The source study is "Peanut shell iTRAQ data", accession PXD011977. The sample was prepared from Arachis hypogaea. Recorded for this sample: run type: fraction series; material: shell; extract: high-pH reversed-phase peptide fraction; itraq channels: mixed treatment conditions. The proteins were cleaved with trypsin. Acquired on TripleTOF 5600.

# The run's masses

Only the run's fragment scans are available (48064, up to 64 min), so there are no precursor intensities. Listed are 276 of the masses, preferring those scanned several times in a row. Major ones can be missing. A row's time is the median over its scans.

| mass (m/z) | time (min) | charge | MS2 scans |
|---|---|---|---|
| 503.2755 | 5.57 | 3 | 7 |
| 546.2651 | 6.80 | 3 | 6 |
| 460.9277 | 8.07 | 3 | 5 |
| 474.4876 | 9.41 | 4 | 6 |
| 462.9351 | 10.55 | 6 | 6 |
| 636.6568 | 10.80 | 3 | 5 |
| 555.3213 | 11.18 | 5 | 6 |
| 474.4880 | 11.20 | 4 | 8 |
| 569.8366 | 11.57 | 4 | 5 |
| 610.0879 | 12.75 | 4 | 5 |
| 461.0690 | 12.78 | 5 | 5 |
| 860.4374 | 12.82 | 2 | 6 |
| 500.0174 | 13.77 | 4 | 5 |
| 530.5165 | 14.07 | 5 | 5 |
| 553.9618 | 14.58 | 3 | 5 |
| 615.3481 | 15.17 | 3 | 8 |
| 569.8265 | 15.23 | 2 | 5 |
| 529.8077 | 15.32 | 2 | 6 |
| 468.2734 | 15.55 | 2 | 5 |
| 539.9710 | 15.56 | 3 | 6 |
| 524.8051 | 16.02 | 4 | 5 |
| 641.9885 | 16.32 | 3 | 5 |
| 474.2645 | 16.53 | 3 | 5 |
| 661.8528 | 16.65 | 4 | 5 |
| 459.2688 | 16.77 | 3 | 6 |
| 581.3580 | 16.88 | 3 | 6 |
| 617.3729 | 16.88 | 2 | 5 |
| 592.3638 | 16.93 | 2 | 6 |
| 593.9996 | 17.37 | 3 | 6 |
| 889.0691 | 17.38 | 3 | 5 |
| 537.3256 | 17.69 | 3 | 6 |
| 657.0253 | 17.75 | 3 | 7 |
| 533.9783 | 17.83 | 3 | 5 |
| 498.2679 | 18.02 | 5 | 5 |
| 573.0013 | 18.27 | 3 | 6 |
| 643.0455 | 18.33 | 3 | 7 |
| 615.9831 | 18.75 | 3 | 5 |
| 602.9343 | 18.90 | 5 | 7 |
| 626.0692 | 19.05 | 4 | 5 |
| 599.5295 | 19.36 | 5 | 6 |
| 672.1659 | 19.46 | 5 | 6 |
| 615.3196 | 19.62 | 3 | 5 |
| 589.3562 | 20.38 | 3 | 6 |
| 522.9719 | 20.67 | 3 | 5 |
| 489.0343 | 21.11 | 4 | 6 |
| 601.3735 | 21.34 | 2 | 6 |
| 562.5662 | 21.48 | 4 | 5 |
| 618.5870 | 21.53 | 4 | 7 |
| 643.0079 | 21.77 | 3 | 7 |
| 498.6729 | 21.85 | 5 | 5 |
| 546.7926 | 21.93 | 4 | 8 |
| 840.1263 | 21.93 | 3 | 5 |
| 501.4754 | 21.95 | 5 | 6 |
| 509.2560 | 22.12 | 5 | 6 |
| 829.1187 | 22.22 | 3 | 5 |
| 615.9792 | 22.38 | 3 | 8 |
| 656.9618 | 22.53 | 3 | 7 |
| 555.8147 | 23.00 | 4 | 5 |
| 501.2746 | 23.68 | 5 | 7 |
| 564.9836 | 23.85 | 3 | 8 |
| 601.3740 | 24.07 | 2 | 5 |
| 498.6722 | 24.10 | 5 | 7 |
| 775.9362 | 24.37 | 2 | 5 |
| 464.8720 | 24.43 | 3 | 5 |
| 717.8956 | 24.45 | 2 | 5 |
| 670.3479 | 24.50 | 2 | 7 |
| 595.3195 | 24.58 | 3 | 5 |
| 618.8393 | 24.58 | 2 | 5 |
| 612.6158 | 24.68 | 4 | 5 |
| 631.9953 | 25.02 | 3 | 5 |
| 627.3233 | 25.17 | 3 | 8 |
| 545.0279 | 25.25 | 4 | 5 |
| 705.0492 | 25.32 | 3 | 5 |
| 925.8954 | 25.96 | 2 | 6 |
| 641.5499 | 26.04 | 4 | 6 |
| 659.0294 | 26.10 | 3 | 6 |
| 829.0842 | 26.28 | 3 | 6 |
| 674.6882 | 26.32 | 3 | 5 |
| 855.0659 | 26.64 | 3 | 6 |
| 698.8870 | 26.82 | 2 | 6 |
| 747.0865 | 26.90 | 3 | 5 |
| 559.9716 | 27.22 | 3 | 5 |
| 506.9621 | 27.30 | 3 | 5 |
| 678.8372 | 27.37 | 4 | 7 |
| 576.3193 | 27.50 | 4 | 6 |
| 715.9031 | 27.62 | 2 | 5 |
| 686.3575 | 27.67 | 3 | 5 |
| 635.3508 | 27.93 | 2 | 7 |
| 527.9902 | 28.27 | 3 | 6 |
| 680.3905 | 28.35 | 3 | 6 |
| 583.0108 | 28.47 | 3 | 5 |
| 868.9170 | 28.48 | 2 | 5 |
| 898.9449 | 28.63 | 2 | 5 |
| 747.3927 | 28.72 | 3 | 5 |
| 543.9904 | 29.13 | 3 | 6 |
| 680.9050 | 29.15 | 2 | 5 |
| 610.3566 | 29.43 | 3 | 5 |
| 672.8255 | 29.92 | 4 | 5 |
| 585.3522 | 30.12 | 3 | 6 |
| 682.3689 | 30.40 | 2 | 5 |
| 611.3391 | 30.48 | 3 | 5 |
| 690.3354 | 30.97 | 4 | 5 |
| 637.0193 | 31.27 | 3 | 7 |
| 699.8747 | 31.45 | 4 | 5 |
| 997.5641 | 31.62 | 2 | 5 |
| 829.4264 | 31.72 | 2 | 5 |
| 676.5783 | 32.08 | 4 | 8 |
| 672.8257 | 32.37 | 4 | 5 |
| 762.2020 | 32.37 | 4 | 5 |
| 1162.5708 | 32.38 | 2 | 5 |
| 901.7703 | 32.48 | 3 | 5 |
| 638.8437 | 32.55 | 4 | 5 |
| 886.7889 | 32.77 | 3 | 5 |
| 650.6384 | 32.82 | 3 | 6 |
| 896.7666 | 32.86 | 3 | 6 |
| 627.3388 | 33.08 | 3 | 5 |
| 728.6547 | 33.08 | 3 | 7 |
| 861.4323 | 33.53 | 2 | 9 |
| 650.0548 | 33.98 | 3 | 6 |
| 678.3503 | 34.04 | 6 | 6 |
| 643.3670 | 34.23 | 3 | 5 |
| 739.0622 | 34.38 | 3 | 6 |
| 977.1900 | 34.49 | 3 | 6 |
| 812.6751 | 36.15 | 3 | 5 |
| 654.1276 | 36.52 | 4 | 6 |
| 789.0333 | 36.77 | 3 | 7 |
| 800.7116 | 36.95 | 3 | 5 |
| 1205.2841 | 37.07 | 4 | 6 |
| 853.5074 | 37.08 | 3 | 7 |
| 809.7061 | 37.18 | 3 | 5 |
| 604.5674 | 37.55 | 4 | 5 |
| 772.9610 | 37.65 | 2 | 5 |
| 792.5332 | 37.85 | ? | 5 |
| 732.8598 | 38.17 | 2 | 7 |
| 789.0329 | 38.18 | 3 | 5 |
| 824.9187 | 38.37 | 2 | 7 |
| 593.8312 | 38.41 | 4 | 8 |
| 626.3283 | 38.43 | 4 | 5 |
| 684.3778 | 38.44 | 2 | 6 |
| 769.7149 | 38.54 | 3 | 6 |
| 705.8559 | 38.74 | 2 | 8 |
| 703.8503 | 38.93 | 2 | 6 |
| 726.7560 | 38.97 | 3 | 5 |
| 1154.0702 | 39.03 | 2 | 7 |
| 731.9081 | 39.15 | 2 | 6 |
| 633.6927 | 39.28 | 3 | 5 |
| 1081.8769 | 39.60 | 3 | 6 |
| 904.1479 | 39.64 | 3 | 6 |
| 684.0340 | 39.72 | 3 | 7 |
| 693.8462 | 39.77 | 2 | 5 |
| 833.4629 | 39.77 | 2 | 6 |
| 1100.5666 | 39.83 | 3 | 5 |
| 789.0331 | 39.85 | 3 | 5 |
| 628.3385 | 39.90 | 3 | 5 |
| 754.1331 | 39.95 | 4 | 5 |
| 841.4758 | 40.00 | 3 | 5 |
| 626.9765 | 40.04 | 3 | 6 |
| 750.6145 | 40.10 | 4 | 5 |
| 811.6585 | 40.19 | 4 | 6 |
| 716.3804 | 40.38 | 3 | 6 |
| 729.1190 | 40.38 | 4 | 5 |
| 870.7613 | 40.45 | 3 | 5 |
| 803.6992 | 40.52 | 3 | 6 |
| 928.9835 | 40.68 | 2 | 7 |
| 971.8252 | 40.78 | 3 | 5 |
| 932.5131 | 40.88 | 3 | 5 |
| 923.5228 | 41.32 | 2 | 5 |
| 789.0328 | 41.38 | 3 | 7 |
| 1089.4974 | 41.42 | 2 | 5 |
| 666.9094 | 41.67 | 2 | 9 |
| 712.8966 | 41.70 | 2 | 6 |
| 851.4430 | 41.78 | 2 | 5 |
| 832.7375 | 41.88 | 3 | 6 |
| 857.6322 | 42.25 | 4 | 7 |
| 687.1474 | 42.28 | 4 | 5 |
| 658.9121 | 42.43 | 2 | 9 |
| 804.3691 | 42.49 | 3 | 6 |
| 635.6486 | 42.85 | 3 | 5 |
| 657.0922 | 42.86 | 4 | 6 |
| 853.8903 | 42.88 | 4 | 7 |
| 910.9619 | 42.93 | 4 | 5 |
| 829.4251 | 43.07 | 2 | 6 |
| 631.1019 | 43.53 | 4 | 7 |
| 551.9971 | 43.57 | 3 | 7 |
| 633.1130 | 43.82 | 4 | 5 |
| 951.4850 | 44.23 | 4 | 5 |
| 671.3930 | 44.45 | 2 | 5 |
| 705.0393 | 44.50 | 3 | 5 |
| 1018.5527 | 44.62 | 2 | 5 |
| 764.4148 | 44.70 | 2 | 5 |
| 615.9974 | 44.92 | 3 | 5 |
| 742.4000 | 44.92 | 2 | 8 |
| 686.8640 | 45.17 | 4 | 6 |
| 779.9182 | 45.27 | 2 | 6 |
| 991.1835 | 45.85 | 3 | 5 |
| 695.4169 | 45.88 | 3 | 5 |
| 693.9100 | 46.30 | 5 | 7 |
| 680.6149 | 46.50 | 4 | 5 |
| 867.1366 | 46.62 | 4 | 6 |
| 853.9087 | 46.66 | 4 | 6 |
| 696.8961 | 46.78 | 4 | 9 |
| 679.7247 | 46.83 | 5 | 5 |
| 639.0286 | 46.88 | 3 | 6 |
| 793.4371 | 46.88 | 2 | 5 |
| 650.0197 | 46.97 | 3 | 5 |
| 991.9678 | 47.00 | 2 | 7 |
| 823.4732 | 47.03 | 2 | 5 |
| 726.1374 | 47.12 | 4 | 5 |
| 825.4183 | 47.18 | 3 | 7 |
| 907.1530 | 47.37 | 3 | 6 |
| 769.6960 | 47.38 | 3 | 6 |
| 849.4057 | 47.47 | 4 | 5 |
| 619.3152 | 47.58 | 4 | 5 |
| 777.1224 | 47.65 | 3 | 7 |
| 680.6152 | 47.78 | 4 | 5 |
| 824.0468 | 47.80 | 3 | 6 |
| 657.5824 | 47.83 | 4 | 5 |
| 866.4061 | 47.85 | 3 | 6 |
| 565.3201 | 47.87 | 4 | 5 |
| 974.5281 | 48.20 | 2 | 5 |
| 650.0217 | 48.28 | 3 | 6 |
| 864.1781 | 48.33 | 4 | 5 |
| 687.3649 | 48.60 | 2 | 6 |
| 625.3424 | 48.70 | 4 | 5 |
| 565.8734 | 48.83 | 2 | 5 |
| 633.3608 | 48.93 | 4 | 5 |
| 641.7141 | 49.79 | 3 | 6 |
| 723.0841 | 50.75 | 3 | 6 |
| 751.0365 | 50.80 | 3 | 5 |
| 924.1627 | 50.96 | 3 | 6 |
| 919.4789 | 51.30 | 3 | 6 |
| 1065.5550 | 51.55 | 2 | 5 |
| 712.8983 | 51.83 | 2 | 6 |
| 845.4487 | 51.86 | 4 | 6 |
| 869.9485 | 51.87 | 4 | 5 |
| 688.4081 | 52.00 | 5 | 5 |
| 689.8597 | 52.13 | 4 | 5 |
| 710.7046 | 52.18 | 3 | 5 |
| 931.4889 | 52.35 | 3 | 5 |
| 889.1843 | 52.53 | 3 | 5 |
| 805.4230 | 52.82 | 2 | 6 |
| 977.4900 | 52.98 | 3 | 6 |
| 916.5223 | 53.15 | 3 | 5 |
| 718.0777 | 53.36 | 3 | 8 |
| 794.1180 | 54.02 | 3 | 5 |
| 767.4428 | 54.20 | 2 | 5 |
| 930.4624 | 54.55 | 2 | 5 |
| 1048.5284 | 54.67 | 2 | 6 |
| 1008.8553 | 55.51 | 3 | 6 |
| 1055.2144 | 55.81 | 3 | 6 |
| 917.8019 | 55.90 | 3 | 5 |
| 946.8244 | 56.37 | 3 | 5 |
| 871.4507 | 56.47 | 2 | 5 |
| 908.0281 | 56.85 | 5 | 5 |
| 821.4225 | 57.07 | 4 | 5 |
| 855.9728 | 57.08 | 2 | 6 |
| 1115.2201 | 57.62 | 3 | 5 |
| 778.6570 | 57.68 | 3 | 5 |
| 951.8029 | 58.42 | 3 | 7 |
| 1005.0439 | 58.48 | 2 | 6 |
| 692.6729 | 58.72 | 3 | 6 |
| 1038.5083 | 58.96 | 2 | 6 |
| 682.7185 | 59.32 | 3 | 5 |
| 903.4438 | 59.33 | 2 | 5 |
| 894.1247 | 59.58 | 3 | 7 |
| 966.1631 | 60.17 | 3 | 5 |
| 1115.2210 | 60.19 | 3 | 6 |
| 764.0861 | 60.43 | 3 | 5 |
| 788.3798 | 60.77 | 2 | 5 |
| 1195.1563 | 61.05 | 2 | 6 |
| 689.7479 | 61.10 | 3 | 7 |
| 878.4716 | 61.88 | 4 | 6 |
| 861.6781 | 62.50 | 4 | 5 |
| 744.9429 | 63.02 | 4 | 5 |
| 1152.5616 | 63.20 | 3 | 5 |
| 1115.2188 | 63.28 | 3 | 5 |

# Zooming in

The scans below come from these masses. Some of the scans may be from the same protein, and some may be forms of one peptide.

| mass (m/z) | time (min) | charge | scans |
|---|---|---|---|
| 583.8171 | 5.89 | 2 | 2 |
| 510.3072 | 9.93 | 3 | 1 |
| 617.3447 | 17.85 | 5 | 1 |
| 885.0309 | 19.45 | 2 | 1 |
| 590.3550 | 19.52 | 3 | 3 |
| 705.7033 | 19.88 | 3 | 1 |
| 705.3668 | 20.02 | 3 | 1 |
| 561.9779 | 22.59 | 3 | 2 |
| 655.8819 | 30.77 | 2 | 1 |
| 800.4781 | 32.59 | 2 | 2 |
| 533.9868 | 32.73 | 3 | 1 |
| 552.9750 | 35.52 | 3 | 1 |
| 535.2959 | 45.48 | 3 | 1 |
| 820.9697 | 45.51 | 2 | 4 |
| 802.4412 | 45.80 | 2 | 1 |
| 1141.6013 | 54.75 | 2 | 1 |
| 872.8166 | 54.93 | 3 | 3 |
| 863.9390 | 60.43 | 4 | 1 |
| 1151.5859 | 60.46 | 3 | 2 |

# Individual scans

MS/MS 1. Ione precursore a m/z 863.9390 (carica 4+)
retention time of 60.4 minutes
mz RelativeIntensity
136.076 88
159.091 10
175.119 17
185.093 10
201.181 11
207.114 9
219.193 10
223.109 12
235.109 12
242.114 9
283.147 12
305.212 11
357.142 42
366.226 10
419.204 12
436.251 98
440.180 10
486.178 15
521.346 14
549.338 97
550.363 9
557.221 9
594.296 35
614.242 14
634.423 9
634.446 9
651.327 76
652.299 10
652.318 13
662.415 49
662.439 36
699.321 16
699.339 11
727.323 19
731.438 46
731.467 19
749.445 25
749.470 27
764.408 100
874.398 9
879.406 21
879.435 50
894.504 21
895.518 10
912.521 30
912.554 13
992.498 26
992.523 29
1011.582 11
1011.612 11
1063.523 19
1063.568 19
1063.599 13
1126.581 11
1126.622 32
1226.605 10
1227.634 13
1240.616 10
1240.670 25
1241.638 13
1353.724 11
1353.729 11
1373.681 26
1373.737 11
Peptide: [iTRAQ8plex]-MLISYVDNLPSGDEAGLFYALDLGGTNFR
Confidence in the match: almost certain
Competing matches: none found
Fragment ions:
136.076	imm. Y
175.119	y1
185.093	PS internal
207.114	YA-CO internal
235.109	YA internal
242.114	PSG internal
305.212	whole tag
357.142	PSGD internal
419.204	y3-NH3
436.251	b1
521.346	a2
549.338	b2
557.221	PSGDEA internal
594.296	y5
634.423	a3
651.327	y6
662.415	b3
731.438	b4-H2O
749.445	b4
764.408	y7
879.435	y8
894.504	b5-H2O
912.521	b5
992.523	y9
1011.582	b6
1063.568	y10
1126.622	b7
1226.605	y11
1240.670	b8
1353.729	b9
1373.681	y12

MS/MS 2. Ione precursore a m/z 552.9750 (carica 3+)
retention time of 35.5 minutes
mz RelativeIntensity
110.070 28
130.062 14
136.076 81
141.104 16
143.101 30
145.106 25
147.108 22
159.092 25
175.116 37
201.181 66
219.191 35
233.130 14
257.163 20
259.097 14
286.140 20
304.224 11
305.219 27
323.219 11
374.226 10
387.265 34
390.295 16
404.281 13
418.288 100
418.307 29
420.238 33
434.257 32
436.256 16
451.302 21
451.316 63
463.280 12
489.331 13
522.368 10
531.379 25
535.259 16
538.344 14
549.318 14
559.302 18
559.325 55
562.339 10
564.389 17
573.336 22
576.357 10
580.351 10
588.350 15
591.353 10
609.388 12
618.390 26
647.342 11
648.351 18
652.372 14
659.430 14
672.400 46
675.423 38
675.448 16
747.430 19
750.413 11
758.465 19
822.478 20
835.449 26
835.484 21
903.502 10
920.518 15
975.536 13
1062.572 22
Peptide: [iTRAQ8plex]-LISGM[Oxidation]YLGDIVR
Confidence in the match: highly likely
Competing matches: none found
Fragment ions:
136.076	imm. Y
175.116	y1
257.163	y2-NH3
286.140	LGD internal
387.265	y3
390.295	a1
531.379	b2
559.325	y5
672.400	y6
675.423	b4
758.465	b5-CH4SO
822.478	b5
835.484	y7

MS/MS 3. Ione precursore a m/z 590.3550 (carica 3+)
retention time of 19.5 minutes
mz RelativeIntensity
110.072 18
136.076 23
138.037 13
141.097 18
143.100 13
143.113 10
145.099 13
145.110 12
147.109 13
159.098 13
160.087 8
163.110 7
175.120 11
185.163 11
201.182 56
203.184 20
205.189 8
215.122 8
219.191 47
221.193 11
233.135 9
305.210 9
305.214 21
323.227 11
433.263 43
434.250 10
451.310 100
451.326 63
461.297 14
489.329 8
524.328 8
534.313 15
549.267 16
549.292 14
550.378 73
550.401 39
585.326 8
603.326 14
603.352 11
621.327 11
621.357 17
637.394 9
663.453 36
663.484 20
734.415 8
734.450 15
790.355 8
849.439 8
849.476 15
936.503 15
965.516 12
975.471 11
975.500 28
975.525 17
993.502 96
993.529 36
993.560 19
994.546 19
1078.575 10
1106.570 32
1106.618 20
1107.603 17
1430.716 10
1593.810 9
Peptide: [iTRAQ8plex]-QTSIDSGILVK[iTRAQ8plex]
Confidence in the match: almost certain
Competing matches: none found
Fragment ions:
305.210	whole tag
433.263	b1
451.310	y1
534.313	b2
550.378	y2
603.352	b3-H2O
621.357	b3
663.453	y3
734.415	b4
849.476	b5
936.503	b6
965.516	a7
975.500	b7-H2O
993.502	b7
1106.618	b8

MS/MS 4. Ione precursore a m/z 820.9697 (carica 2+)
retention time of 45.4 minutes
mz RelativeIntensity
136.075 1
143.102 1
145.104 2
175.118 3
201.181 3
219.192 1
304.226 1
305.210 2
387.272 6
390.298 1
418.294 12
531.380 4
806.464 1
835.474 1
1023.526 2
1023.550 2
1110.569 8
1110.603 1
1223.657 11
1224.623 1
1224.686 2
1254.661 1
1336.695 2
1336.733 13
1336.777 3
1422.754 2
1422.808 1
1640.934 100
Against scan 2, this peptide measures about 15.98 Da lighter. The peaks in common include that scan's b2, y1, y3 and y7.
Peptide: [iTRAQ8plex]-LISGMYLGDIVR
Confidence in the match: highly likely
Competing matches: none found
Fragment ions:
136.075	imm. Y
175.118	y1
305.210	whole tag
387.272	y3
390.298	a1
418.294	b1
531.380	b2
806.464	b5
835.474	y7
1023.526	y9
1110.569	y10
1223.657	y11
1254.661	b9
1640.934	parent

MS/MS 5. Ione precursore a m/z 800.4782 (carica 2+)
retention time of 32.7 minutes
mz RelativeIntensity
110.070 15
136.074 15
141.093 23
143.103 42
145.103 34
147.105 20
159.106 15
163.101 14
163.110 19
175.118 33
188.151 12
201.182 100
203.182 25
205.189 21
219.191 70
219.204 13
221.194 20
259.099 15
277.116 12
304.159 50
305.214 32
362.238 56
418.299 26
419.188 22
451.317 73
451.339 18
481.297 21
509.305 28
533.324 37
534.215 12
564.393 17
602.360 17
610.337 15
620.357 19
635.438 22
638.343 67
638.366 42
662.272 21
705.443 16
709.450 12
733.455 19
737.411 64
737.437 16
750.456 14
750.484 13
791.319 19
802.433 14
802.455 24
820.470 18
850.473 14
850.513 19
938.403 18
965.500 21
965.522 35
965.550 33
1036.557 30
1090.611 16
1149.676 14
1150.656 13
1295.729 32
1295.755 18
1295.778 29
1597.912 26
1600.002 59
Peptide: [iTRAQ8plex]-GFEVIDAIK[iTRAQ8plex]
Confidence in the match: almost certain
Competing matches: none found
Fragment ions:
305.214	whole tag
362.238	b1
451.317	y1
509.305	b2
635.438	y3
638.343	b3
737.411	b4
965.522	b6
1036.557	b7

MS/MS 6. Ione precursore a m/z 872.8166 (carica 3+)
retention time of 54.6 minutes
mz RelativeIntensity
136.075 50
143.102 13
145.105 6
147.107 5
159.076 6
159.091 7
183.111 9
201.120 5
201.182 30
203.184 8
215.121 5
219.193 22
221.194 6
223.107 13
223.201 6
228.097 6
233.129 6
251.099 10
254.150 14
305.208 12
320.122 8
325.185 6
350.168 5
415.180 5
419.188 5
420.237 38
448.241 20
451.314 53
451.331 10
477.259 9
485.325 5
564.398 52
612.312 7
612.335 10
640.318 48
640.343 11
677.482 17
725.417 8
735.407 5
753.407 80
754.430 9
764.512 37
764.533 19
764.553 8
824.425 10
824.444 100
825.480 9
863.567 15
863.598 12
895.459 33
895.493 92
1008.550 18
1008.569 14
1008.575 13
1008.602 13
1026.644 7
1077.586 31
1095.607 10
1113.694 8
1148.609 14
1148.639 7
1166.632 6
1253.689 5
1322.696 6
Peptide: [iTRAQ8plex]-N[Deamidated]GYLAALSASSYSYVSLLK[iTRAQ8plex]
Confidence in the match: almost certain
Competing matches: none found
Fragment ions:
136.075	imm. Y
159.076	SA internal
350.168	SYV internal
420.237	b1
451.314	y1
477.259	b2
564.398	y2
612.335	a3
640.318	b3
677.482	y3
735.407	b4-H2O
753.407	b4
764.512	y4
824.444	b5
863.598	y5
895.493	b6
1008.569	b7
1026.644	y6
1077.586	b8-H2O
1095.607	b8
1113.694	y7
1148.639	b9-H2O
1166.632	b9
1253.689	b10
1322.696	b11-H2O

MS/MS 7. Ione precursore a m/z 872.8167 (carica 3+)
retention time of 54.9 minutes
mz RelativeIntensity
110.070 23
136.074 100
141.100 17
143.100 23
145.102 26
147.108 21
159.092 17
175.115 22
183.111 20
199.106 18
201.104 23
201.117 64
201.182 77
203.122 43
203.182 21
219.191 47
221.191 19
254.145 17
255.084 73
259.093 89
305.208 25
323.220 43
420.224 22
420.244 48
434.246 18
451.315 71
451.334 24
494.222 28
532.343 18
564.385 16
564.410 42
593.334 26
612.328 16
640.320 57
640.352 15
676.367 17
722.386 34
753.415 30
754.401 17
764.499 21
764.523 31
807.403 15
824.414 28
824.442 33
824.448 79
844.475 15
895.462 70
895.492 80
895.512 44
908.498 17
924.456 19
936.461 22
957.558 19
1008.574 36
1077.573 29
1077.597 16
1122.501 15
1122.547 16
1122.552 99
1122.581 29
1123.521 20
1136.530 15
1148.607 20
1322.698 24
The same precursor as scan 6 and at about the same time. Shared peaks include that scan's b3, b4, b5, b6, b7, y1, y2 and y4.
Peptide: [iTRAQ8plex]-N[Deamidated]GYLAALSASSYSYVSLLK[iTRAQ8plex]
Confidence in the match: almost certain
Competing matches: none found
Fragment ions:
136.074	imm. Y
420.244	b1
451.315	y1
564.410	y2
612.328	a3
640.320	b3
753.415	b4
764.523	y4
824.448	b5
895.492	b6
1008.574	b7
1077.597	b8-H2O
1322.698	b11-H2O

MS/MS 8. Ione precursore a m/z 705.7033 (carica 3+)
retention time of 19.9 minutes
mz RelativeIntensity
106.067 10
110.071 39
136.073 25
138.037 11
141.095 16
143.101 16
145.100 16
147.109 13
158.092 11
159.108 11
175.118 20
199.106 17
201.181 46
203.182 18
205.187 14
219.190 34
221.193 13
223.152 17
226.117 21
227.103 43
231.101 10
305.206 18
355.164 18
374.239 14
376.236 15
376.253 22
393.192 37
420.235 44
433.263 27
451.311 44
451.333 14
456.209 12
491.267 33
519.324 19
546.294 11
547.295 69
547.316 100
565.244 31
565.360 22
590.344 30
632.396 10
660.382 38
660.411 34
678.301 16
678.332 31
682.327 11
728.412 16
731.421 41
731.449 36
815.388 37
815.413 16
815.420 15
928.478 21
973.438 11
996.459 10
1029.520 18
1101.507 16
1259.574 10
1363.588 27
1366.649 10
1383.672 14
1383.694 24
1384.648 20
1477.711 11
Peptide: [iTRAQ8plex]-AGNIAPQETLHIGDSMR isolated at M+1
Confidence in the match: almost certain
Competing matches: none found
Fragment ions:
110.071	imm. H
158.092	y1-NH3
175.118	y1
355.164	PQE internal
376.253	b1
393.192	y3
456.209	PQET internal
519.324	a3
547.316	b3
565.244	y5
660.411	b4
678.332	y6
731.449	b5
815.388	y7
928.478	y8
1029.520	y9
1366.649	y12-NH3
1383.672	y12

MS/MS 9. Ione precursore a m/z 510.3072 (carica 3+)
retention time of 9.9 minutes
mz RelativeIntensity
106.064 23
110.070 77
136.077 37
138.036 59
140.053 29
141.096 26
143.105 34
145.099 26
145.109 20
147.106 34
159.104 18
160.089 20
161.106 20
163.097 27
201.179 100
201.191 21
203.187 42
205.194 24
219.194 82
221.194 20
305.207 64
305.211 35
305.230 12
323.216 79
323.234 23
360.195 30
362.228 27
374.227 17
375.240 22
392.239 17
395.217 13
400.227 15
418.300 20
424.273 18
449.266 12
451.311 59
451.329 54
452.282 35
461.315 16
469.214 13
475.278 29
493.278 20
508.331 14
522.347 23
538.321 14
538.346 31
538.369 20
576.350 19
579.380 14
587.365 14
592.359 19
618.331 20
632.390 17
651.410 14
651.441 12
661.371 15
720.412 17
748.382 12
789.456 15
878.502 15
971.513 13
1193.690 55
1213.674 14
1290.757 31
Peptide: [iTRAQ8plex]-STVQSAISK[iTRAQ8plex]
Confidence in the match: more likely than not
Competing matches: none found
Fragment ions:
305.211	whole tag
392.239	b1
451.311	y1
475.278	b2-H2O
538.346	y2
592.359	b3
651.441	y3
720.412	b4
789.456	b5-H2O
878.502	b6

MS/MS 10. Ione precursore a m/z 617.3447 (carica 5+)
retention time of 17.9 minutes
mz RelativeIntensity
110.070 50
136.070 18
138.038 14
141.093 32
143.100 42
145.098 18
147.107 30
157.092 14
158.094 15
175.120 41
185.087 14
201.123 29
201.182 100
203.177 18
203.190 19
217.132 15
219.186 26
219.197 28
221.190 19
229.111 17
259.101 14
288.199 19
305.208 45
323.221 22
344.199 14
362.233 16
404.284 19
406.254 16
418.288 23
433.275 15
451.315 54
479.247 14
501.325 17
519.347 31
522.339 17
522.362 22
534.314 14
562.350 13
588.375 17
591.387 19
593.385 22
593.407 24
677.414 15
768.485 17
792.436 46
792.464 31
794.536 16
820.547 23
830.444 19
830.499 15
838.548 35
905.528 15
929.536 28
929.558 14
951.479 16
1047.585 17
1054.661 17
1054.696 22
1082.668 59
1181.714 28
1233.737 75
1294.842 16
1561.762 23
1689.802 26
Peptide: [iTRAQ8plex]-K[iTRAQ8plex]TPFVIVQGHRPMYTTSNEIR
Confidence in the match: more likely than not
Competing matches: none found
Fragment ions:
110.070	imm. H
158.094	y1-NH3
175.120	y1
288.199	y2
479.247	QGHR internal
591.387	b5 2+
820.547	b2-H2O
838.548	b2
951.479	y16 2+
1082.668	b4
1294.842	b6
1561.762	y13
1689.802	y14

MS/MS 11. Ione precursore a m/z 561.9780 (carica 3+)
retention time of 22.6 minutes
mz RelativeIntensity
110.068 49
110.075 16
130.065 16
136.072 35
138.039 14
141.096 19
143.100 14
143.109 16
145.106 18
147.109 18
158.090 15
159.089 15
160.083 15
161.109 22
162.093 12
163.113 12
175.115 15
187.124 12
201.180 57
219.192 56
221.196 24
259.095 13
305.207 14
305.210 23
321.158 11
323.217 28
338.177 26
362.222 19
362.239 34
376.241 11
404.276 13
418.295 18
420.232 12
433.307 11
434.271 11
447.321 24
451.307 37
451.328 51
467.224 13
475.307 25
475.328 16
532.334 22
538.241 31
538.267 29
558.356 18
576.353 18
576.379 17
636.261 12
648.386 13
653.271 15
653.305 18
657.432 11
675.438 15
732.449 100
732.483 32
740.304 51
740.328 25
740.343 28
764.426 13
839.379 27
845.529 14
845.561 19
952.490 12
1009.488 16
Peptide: [iTRAQ8plex]-GITVGIVSN[Deamidated]AEYR
Confidence in the match: almost certain
Competing matches: none found
Fragment ions:
158.090	y1-NH3
305.210	whole tag
321.158	y2-NH3
338.177	y2
362.239	b1
447.321	a2
467.224	y3
538.267	y4
558.356	b3-H2O
636.261	y5-NH3
657.432	b4-H2O
675.438	b4
732.449	b5
740.328	y6
839.379	y7
845.529	b6
952.490	y8
1009.488	y9

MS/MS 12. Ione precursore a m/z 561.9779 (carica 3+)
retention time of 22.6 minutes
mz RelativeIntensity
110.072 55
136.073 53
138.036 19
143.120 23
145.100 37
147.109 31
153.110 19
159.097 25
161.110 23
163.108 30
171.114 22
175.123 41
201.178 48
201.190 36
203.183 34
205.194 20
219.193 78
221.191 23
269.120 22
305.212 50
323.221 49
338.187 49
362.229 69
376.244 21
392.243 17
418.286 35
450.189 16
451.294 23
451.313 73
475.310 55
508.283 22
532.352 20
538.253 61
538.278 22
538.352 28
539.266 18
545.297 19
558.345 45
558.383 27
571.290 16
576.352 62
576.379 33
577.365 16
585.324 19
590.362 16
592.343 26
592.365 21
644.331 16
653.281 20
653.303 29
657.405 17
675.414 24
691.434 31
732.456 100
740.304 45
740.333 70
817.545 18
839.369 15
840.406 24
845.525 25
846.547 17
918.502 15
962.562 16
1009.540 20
The same precursor as scan 11 and at about the same time. The peaks in common include scan 11's b1, b5, b6, y6 and y7.
Peptide: [iTRAQ8plex]-GITVGIVSN[Deamidated]AEYR
Confidence in the match: almost certain
Competing matches: none found
Fragment ions:
136.073	imm. Y
338.187	y2
362.229	b1
450.189	y3-NH3
475.310	b2
538.253	y4
558.345	b3-H2O
576.352	b3
653.281	y5
657.405	b4-H2O
675.414	b4
732.456	b5
740.333	y6
839.369	y7
845.525	b6

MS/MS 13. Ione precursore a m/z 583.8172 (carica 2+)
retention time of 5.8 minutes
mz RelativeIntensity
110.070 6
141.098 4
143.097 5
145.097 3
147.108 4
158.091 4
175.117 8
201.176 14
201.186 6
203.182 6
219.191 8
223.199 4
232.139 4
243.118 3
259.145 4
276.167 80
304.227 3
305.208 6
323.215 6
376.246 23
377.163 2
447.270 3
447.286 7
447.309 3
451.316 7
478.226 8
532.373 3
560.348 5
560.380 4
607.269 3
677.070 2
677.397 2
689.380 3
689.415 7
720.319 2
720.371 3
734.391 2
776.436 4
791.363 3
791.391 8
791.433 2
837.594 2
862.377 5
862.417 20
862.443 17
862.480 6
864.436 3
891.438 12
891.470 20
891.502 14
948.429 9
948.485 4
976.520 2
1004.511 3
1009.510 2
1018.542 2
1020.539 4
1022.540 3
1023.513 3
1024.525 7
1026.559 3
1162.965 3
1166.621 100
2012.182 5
Peptide: [iTRAQ8plex]-AALESDTR
Confidence in the match: almost certain
Competing matches: none found
Fragment ions:
158.091	y1-NH3
175.117	y1
259.145	y2-NH3
276.167	y2
376.246	b1
447.286	b2
478.226	y4
532.373	a3
560.380	b3
607.269	y5
689.415	b4
776.436	b5
791.391	y7
891.470	b6

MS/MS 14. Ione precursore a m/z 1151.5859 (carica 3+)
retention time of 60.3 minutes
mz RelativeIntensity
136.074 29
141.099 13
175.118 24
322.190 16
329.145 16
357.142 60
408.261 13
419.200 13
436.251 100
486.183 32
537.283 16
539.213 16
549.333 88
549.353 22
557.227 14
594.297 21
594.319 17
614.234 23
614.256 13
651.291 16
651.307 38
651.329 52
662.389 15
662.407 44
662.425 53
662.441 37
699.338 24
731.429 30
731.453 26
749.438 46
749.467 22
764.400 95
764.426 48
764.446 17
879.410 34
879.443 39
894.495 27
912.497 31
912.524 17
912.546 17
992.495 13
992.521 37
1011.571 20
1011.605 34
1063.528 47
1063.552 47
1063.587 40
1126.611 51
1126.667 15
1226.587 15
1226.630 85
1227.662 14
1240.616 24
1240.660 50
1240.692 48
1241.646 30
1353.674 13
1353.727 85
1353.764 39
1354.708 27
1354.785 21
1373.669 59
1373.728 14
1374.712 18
The same neutral mass as scan 1, in a different charge state and at about the same time. Shared peaks include that scan's y5, y6, y7, y8, y9, y10, y11 and y12.
Peptide: [iTRAQ8plex]-MLISYVDNLPSGDEAGLFYALDLGGTNFR
Confidence in the match: almost certain
Competing matches: none found
Fragment ions:
136.074	imm. Y
175.118	y1
322.190	y2
329.145	VDN internal
357.142	PSGD internal
408.261	a1
419.200	y3-NH3
436.251	b1
486.183	PSGDE internal
537.283	y4
549.333	b2
594.297	y5
651.329	y6
662.425	b3
731.453	b4-H2O
749.467	b4
764.400	y7
879.443	y8
894.495	b5-H2O
912.524	b5
992.521	y9
1011.571	b6
1063.552	y10
1126.611	b7
1226.630	y11
1240.660	b8
1353.727	b9
1373.669	y12

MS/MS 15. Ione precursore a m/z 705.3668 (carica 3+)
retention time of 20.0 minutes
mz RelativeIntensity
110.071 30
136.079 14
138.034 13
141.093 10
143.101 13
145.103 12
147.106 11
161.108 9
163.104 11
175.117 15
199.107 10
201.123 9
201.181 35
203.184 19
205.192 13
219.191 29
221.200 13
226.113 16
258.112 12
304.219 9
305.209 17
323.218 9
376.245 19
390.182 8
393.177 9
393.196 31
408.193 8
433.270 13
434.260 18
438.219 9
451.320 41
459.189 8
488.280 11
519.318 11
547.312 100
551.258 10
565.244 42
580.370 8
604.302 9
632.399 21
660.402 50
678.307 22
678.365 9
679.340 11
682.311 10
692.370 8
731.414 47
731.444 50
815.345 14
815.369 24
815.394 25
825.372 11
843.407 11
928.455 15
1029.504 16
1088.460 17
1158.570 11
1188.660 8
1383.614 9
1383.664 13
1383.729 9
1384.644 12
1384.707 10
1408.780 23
Peptide: [iTRAQ8plex]-AGNIAPQETLHIGDSMR
Confidence in the match: almost certain
Competing matches: none found
Fragment ions:
110.071	imm. H
175.117	y1
305.209	whole tag
376.245	b1
393.196	y3
408.193	y7 2+
433.270	b2
519.318	a3
547.312	b3
565.244	y5
632.399	a4
660.402	b4
731.444	b5
815.394	y7
928.455	y8
1029.504	y9
1158.570	y10
1383.664	y12

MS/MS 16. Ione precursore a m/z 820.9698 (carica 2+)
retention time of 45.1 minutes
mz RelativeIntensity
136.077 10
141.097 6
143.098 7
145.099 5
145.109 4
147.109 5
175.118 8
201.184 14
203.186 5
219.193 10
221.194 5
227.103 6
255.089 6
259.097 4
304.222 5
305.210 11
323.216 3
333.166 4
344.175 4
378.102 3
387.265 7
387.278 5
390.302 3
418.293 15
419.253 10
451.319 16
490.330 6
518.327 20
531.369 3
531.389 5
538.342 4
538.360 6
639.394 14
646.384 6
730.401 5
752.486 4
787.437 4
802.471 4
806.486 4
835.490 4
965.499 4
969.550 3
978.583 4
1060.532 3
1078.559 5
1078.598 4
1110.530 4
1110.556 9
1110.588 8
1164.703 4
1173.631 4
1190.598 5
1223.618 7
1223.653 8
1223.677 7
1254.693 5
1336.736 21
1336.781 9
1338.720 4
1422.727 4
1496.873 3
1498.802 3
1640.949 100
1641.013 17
Same precursor as scan 4 and at about the same time. Shared peaks include that scan's b1, b2, y1, y3, y10 and y11.
Peptide: [iTRAQ8plex]-LISGMYLGDIVR
Confidence in the match: highly likely
Competing matches: none found
Fragment ions:
136.077	imm. Y
175.118	y1
387.265	y3
390.302	a1
418.293	b1
531.389	b2
806.486	b5
969.550	b6
1110.556	y10
1223.653	y11
1254.693	b9
1640.949	parent

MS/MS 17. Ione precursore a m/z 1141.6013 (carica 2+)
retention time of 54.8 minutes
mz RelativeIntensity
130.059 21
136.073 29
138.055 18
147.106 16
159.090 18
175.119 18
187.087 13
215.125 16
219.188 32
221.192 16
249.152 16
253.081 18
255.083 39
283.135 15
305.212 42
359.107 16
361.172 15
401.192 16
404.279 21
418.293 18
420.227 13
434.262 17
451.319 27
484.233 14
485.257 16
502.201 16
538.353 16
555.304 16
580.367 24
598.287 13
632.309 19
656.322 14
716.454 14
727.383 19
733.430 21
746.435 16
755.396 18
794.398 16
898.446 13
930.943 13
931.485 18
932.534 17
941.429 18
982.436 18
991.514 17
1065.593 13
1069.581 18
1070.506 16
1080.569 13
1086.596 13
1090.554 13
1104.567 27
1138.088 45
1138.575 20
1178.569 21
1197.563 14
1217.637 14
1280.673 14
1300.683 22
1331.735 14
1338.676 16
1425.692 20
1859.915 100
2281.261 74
Peptide: none found

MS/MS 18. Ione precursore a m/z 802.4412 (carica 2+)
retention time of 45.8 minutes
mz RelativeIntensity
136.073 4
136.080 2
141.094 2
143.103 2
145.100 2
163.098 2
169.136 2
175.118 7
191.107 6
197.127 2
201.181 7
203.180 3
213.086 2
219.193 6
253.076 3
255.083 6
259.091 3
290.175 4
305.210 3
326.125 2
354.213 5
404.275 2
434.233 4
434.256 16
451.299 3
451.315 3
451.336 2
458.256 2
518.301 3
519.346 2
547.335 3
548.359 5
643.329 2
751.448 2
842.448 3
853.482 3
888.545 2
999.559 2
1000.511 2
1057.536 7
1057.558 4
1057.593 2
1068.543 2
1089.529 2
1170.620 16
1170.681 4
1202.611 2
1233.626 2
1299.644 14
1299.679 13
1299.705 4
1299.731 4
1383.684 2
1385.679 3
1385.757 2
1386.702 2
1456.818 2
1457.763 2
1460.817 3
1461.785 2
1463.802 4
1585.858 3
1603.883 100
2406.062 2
Peptide: [iTRAQ8plex]-ELGFTFSFPVR
Confidence in the match: more likely than not
Competing matches: [iTRAQ8plex]-EIGFTFSFPVR, less likely
Fragment ions under the best match:
175.118	y1
305.210	whole tag
354.213	y3-NH3
434.256	b1
518.301	y4
519.346	a2
547.335	b2
999.559	b6
1000.511	y8
1057.536	y9
1068.543	b7-H2O
1170.620	y10
1233.626	b8

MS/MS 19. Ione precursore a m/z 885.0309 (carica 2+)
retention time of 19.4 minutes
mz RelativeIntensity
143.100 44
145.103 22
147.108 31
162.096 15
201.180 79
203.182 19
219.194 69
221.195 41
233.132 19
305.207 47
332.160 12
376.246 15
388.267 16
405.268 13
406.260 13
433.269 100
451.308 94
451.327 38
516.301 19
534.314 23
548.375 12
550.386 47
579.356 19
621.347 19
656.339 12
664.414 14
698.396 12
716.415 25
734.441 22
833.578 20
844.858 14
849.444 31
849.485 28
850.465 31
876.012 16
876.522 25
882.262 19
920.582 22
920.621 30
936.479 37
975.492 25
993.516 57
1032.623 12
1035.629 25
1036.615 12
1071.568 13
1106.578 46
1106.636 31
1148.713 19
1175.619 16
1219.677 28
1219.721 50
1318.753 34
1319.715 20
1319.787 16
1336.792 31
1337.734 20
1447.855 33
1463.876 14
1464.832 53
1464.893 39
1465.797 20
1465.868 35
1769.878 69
Same neutral mass as scan 3, at another charge and at about the same time. The peaks in common include that scan's b1, b2, b3, b7 and y2.
Peptide: [iTRAQ8plex]-QTSIDSGILVK[iTRAQ8plex]
Confidence in the match: almost certain
Competing matches: none found
Fragment ions:
405.268	a1
433.269	b1
451.327	y1
516.301	b2-H2O
534.314	b2
550.386	y2
621.347	b3
716.415	b4-H2O
734.441	b4
833.578	y5
849.444	b5
876.012	parent-H2O 2+
876.522	parent-NH3 2+
920.621	y6
936.479	b6
975.492	b7-H2O
993.516	b7
1035.629	y7
1106.578	b8
1148.713	y8
1219.677	b9
1318.753	b10
1319.787	y10-NH3
1336.792	y10

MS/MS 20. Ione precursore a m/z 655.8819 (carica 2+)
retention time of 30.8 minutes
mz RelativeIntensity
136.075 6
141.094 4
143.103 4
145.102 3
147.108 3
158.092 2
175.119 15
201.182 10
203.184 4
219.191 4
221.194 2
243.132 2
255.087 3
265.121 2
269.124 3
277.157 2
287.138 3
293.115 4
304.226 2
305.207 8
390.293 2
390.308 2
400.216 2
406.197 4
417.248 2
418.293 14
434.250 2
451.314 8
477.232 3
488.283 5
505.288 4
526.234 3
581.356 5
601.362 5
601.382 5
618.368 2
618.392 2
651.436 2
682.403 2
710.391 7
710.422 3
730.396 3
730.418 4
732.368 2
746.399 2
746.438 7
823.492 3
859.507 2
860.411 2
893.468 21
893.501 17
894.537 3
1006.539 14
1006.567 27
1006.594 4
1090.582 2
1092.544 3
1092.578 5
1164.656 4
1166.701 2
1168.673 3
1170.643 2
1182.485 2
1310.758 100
Peptide: [iTRAQ8plex]-IYEIALER
Confidence in the match: almost certain
Competing matches: none found
Fragment ions:
136.075	imm. Y
158.092	y1-NH3
175.119	y1
287.138	y2-NH3
390.308	a1
400.216	y3-NH3
406.197	YEI internal
417.248	y3
418.293	b1
477.232	YEIA internal
488.283	y4
581.356	b2
601.362	y5
682.403	a3
710.391	b3
730.418	y6
823.492	b4
893.468	y7
894.537	b5
1310.758	parent

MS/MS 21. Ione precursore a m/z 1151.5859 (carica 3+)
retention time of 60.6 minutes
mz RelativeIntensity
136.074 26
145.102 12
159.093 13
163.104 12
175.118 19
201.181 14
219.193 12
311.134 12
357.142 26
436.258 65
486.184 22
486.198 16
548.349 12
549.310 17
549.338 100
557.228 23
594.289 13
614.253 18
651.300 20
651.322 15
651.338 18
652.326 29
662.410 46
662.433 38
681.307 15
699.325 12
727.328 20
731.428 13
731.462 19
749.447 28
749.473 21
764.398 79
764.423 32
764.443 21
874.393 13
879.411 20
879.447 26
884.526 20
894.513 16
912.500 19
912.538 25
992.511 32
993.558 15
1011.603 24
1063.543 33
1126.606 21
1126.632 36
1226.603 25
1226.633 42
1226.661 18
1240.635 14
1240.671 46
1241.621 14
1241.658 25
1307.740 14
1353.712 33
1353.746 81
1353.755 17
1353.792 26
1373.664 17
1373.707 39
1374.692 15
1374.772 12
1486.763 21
The same precursor as scan 14 and at about the same time. Shared peaks include scan 14's y5, y6, y7, y8, y9, y10, y11 and y12.
Peptide: [iTRAQ8plex]-MLISYVDNLPSGDEAGLFYALDLGGTNFR
Confidence in the match: almost certain
Competing matches: none found
Fragment ions:
136.074	imm. Y
175.118	y1
436.258	b1
486.184	PSGDE internal
549.338	b2
594.289	y5
651.322	y6
662.410	b3
731.428	b4-H2O
749.447	b4
764.398	y7
879.447	y8
894.513	b5-H2O
912.500	b5
992.511	y9
993.558	b6-H2O
1011.603	b6
1063.543	y10
1126.606	b7
1226.603	y11
1240.671	b8
1353.746	b9
1373.664	y12
1486.763	y13

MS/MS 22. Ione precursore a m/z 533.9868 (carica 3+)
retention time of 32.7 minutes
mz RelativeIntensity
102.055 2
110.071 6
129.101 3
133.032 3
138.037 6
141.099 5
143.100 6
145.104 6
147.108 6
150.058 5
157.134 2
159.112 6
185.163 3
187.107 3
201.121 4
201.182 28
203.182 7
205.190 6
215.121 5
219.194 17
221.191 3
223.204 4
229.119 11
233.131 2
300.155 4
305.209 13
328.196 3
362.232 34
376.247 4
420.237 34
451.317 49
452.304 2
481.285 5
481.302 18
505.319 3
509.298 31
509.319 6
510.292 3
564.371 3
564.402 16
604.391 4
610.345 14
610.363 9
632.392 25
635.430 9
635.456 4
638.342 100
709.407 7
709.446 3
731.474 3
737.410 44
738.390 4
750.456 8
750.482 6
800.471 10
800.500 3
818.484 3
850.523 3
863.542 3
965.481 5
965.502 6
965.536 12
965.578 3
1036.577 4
The same neutral mass as scan 5, at another charge and at about the same time. The peaks in common include scan 5's b1, b2, b3, b4, b6, b7, y1 and y3.
Peptide: [iTRAQ8plex]-GFEVIDAIK[iTRAQ8plex]
Confidence in the match: almost certain
Competing matches: none found
Fragment ions:
102.055	imm. E
201.121	EV-CO internal
229.119	EV internal
300.155	IDA internal
305.209	whole tag
362.232	b1
451.317	y1
481.302	a2
509.298	b2
564.402	y2
610.345	a3
635.430	y3
638.342	b3
737.410	b4
750.456	y4
863.542	y5
965.536	b6
1036.577	b7

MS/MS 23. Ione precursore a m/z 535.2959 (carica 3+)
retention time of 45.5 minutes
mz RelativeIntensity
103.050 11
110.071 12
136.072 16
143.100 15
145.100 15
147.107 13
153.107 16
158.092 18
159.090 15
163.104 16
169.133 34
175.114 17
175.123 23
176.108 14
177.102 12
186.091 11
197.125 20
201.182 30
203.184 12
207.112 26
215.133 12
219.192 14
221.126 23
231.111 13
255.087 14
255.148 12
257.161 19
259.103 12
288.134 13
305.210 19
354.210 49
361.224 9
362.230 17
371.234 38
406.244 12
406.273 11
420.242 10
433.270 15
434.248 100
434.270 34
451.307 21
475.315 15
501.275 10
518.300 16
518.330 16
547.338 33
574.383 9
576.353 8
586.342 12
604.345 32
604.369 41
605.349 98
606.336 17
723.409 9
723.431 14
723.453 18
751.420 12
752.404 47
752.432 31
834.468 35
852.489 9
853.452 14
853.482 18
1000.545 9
Peptide: [iTRAQ8plex]-ELGFTFSFPVR
Confidence in the match: more likely than not
Competing matches: [iTRAQ8plex]-EIGFTFSFPVR, less likely
Fragment ions under the best match:
158.092	y1-NH3
257.161	y2-NH3
305.210	whole tag
354.210	y3-NH3
371.234	y3
434.248	b1
501.275	y4-NH3
518.300	y4
547.338	b2
576.353	a3
586.342	b3-H2O
604.369	b3
605.349	y5
723.431	a4
751.420	b4
752.404	y6
834.468	b5-H2O
852.489	b5
853.452	y7
1000.545	y8

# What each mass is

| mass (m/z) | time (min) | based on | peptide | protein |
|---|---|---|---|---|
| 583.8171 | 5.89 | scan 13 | [iTRAQ8plex]-AALESDTR | ENR1-3 |
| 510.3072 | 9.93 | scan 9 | [iTRAQ8plex]-STVQSAISK[iTRAQ8plex] (uncertain) | Peroxidase (A0A445B5N9), if the peptide is right |
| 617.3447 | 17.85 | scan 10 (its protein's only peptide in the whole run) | [iTRAQ8plex]-K[iTRAQ8plex]TPFVIVQGHRPMYTTSNEIR (uncertain) | Purple acid phosphatase (A0A444ZUB4), if the peptide is right (rests on one peptide) |
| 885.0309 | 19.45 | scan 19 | [iTRAQ8plex]-QTSIDSGILVK[iTRAQ8plex] | a variant or close relative of Phosphotransferase (A0A445A368) |
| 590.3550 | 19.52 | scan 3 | [iTRAQ8plex]-QTSIDSGILVK[iTRAQ8plex] | a variant or close relative of Phosphotransferase (A0A445A368) |
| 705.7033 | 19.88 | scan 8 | [iTRAQ8plex]-AGNIAPQETLHIGDSMR isolated at M+1 | a variant or close relative of Haloacid dehalogenase-like hydrolase domain-containing protein 3 (A0A445DI91) |
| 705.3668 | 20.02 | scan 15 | [iTRAQ8plex]-AGNIAPQETLHIGDSMR | a variant or close relative of Haloacid dehalogenase-like hydrolase domain-containing protein 3 (A0A445DI91) |
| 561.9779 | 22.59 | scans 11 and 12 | [iTRAQ8plex]-GITVGIVSN[Deamidated]AEYR | Haloacid dehalogenase-like hydrolase domain-containing protein 3 (A0A445DI91) |
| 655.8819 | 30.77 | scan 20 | [iTRAQ8plex]-IYEIALER | Haloacid dehalogenase-like hydrolase domain-containing protein 3 (A0A445DI91) |
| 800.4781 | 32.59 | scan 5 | [iTRAQ8plex]-GFEVIDAIK[iTRAQ8plex] | Peroxidase (A0A445B5N9) |
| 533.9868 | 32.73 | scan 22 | [iTRAQ8plex]-GFEVIDAIK[iTRAQ8plex] | Peroxidase (A0A445B5N9) |
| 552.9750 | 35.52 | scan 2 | [iTRAQ8plex]-LISGM[Oxidation]YLGDIVR | Phosphotransferase (A0A445A368) |
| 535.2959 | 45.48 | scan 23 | [iTRAQ8plex]-ELGFTFSFPVR (I or L uncertain) | Phosphotransferase (A0A445A368) |
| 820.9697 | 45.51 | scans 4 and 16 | [iTRAQ8plex]-LISGMYLGDIVR | Phosphotransferase (A0A445A368) |
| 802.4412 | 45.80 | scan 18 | [iTRAQ8plex]-ELGFTFSFPVR (I or L uncertain) | Phosphotransferase (A0A445A368) |
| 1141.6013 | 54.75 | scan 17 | unlabelled | - |
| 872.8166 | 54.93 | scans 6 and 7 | [iTRAQ8plex]-N[Deamidated]GYLAALSASSYSYVSLLK[iTRAQ8plex] | ENR1-3 |
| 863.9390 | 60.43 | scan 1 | [iTRAQ8plex]-MLISYVDNLPSGDEAGLFYALDLGGTNFR | Phosphotransferase (A0A445A368) |
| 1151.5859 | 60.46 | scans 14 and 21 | [iTRAQ8plex]-MLISYVDNLPSGDEAGLFYALDLGGTNFR | Phosphotransferase (A0A445A368) |

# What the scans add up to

- Scans 1, 2, 3, 4, 14, 16, 18, 19, 21 and 23: 4 peptides of Phosphotransferase (Ahy_B03g066102, A0A445A368) or of its close relatives.
- Scans 6, 7 and 13: 2 peptides of Enoyl-[acyl-carrier-protein] reductase [NADH], chloroplastic (ENR1-3, D8KXZ8). These scans cover residues 225-243 and 279-286 of its 389 residues.
- Scans 8, 11, 12, 15 and 20: 3 peptides of Haloacid dehalogenase-like hydrolase domain-containing protein 3 (Ahy_A04g020648, A0A445DI91) or of its close relatives.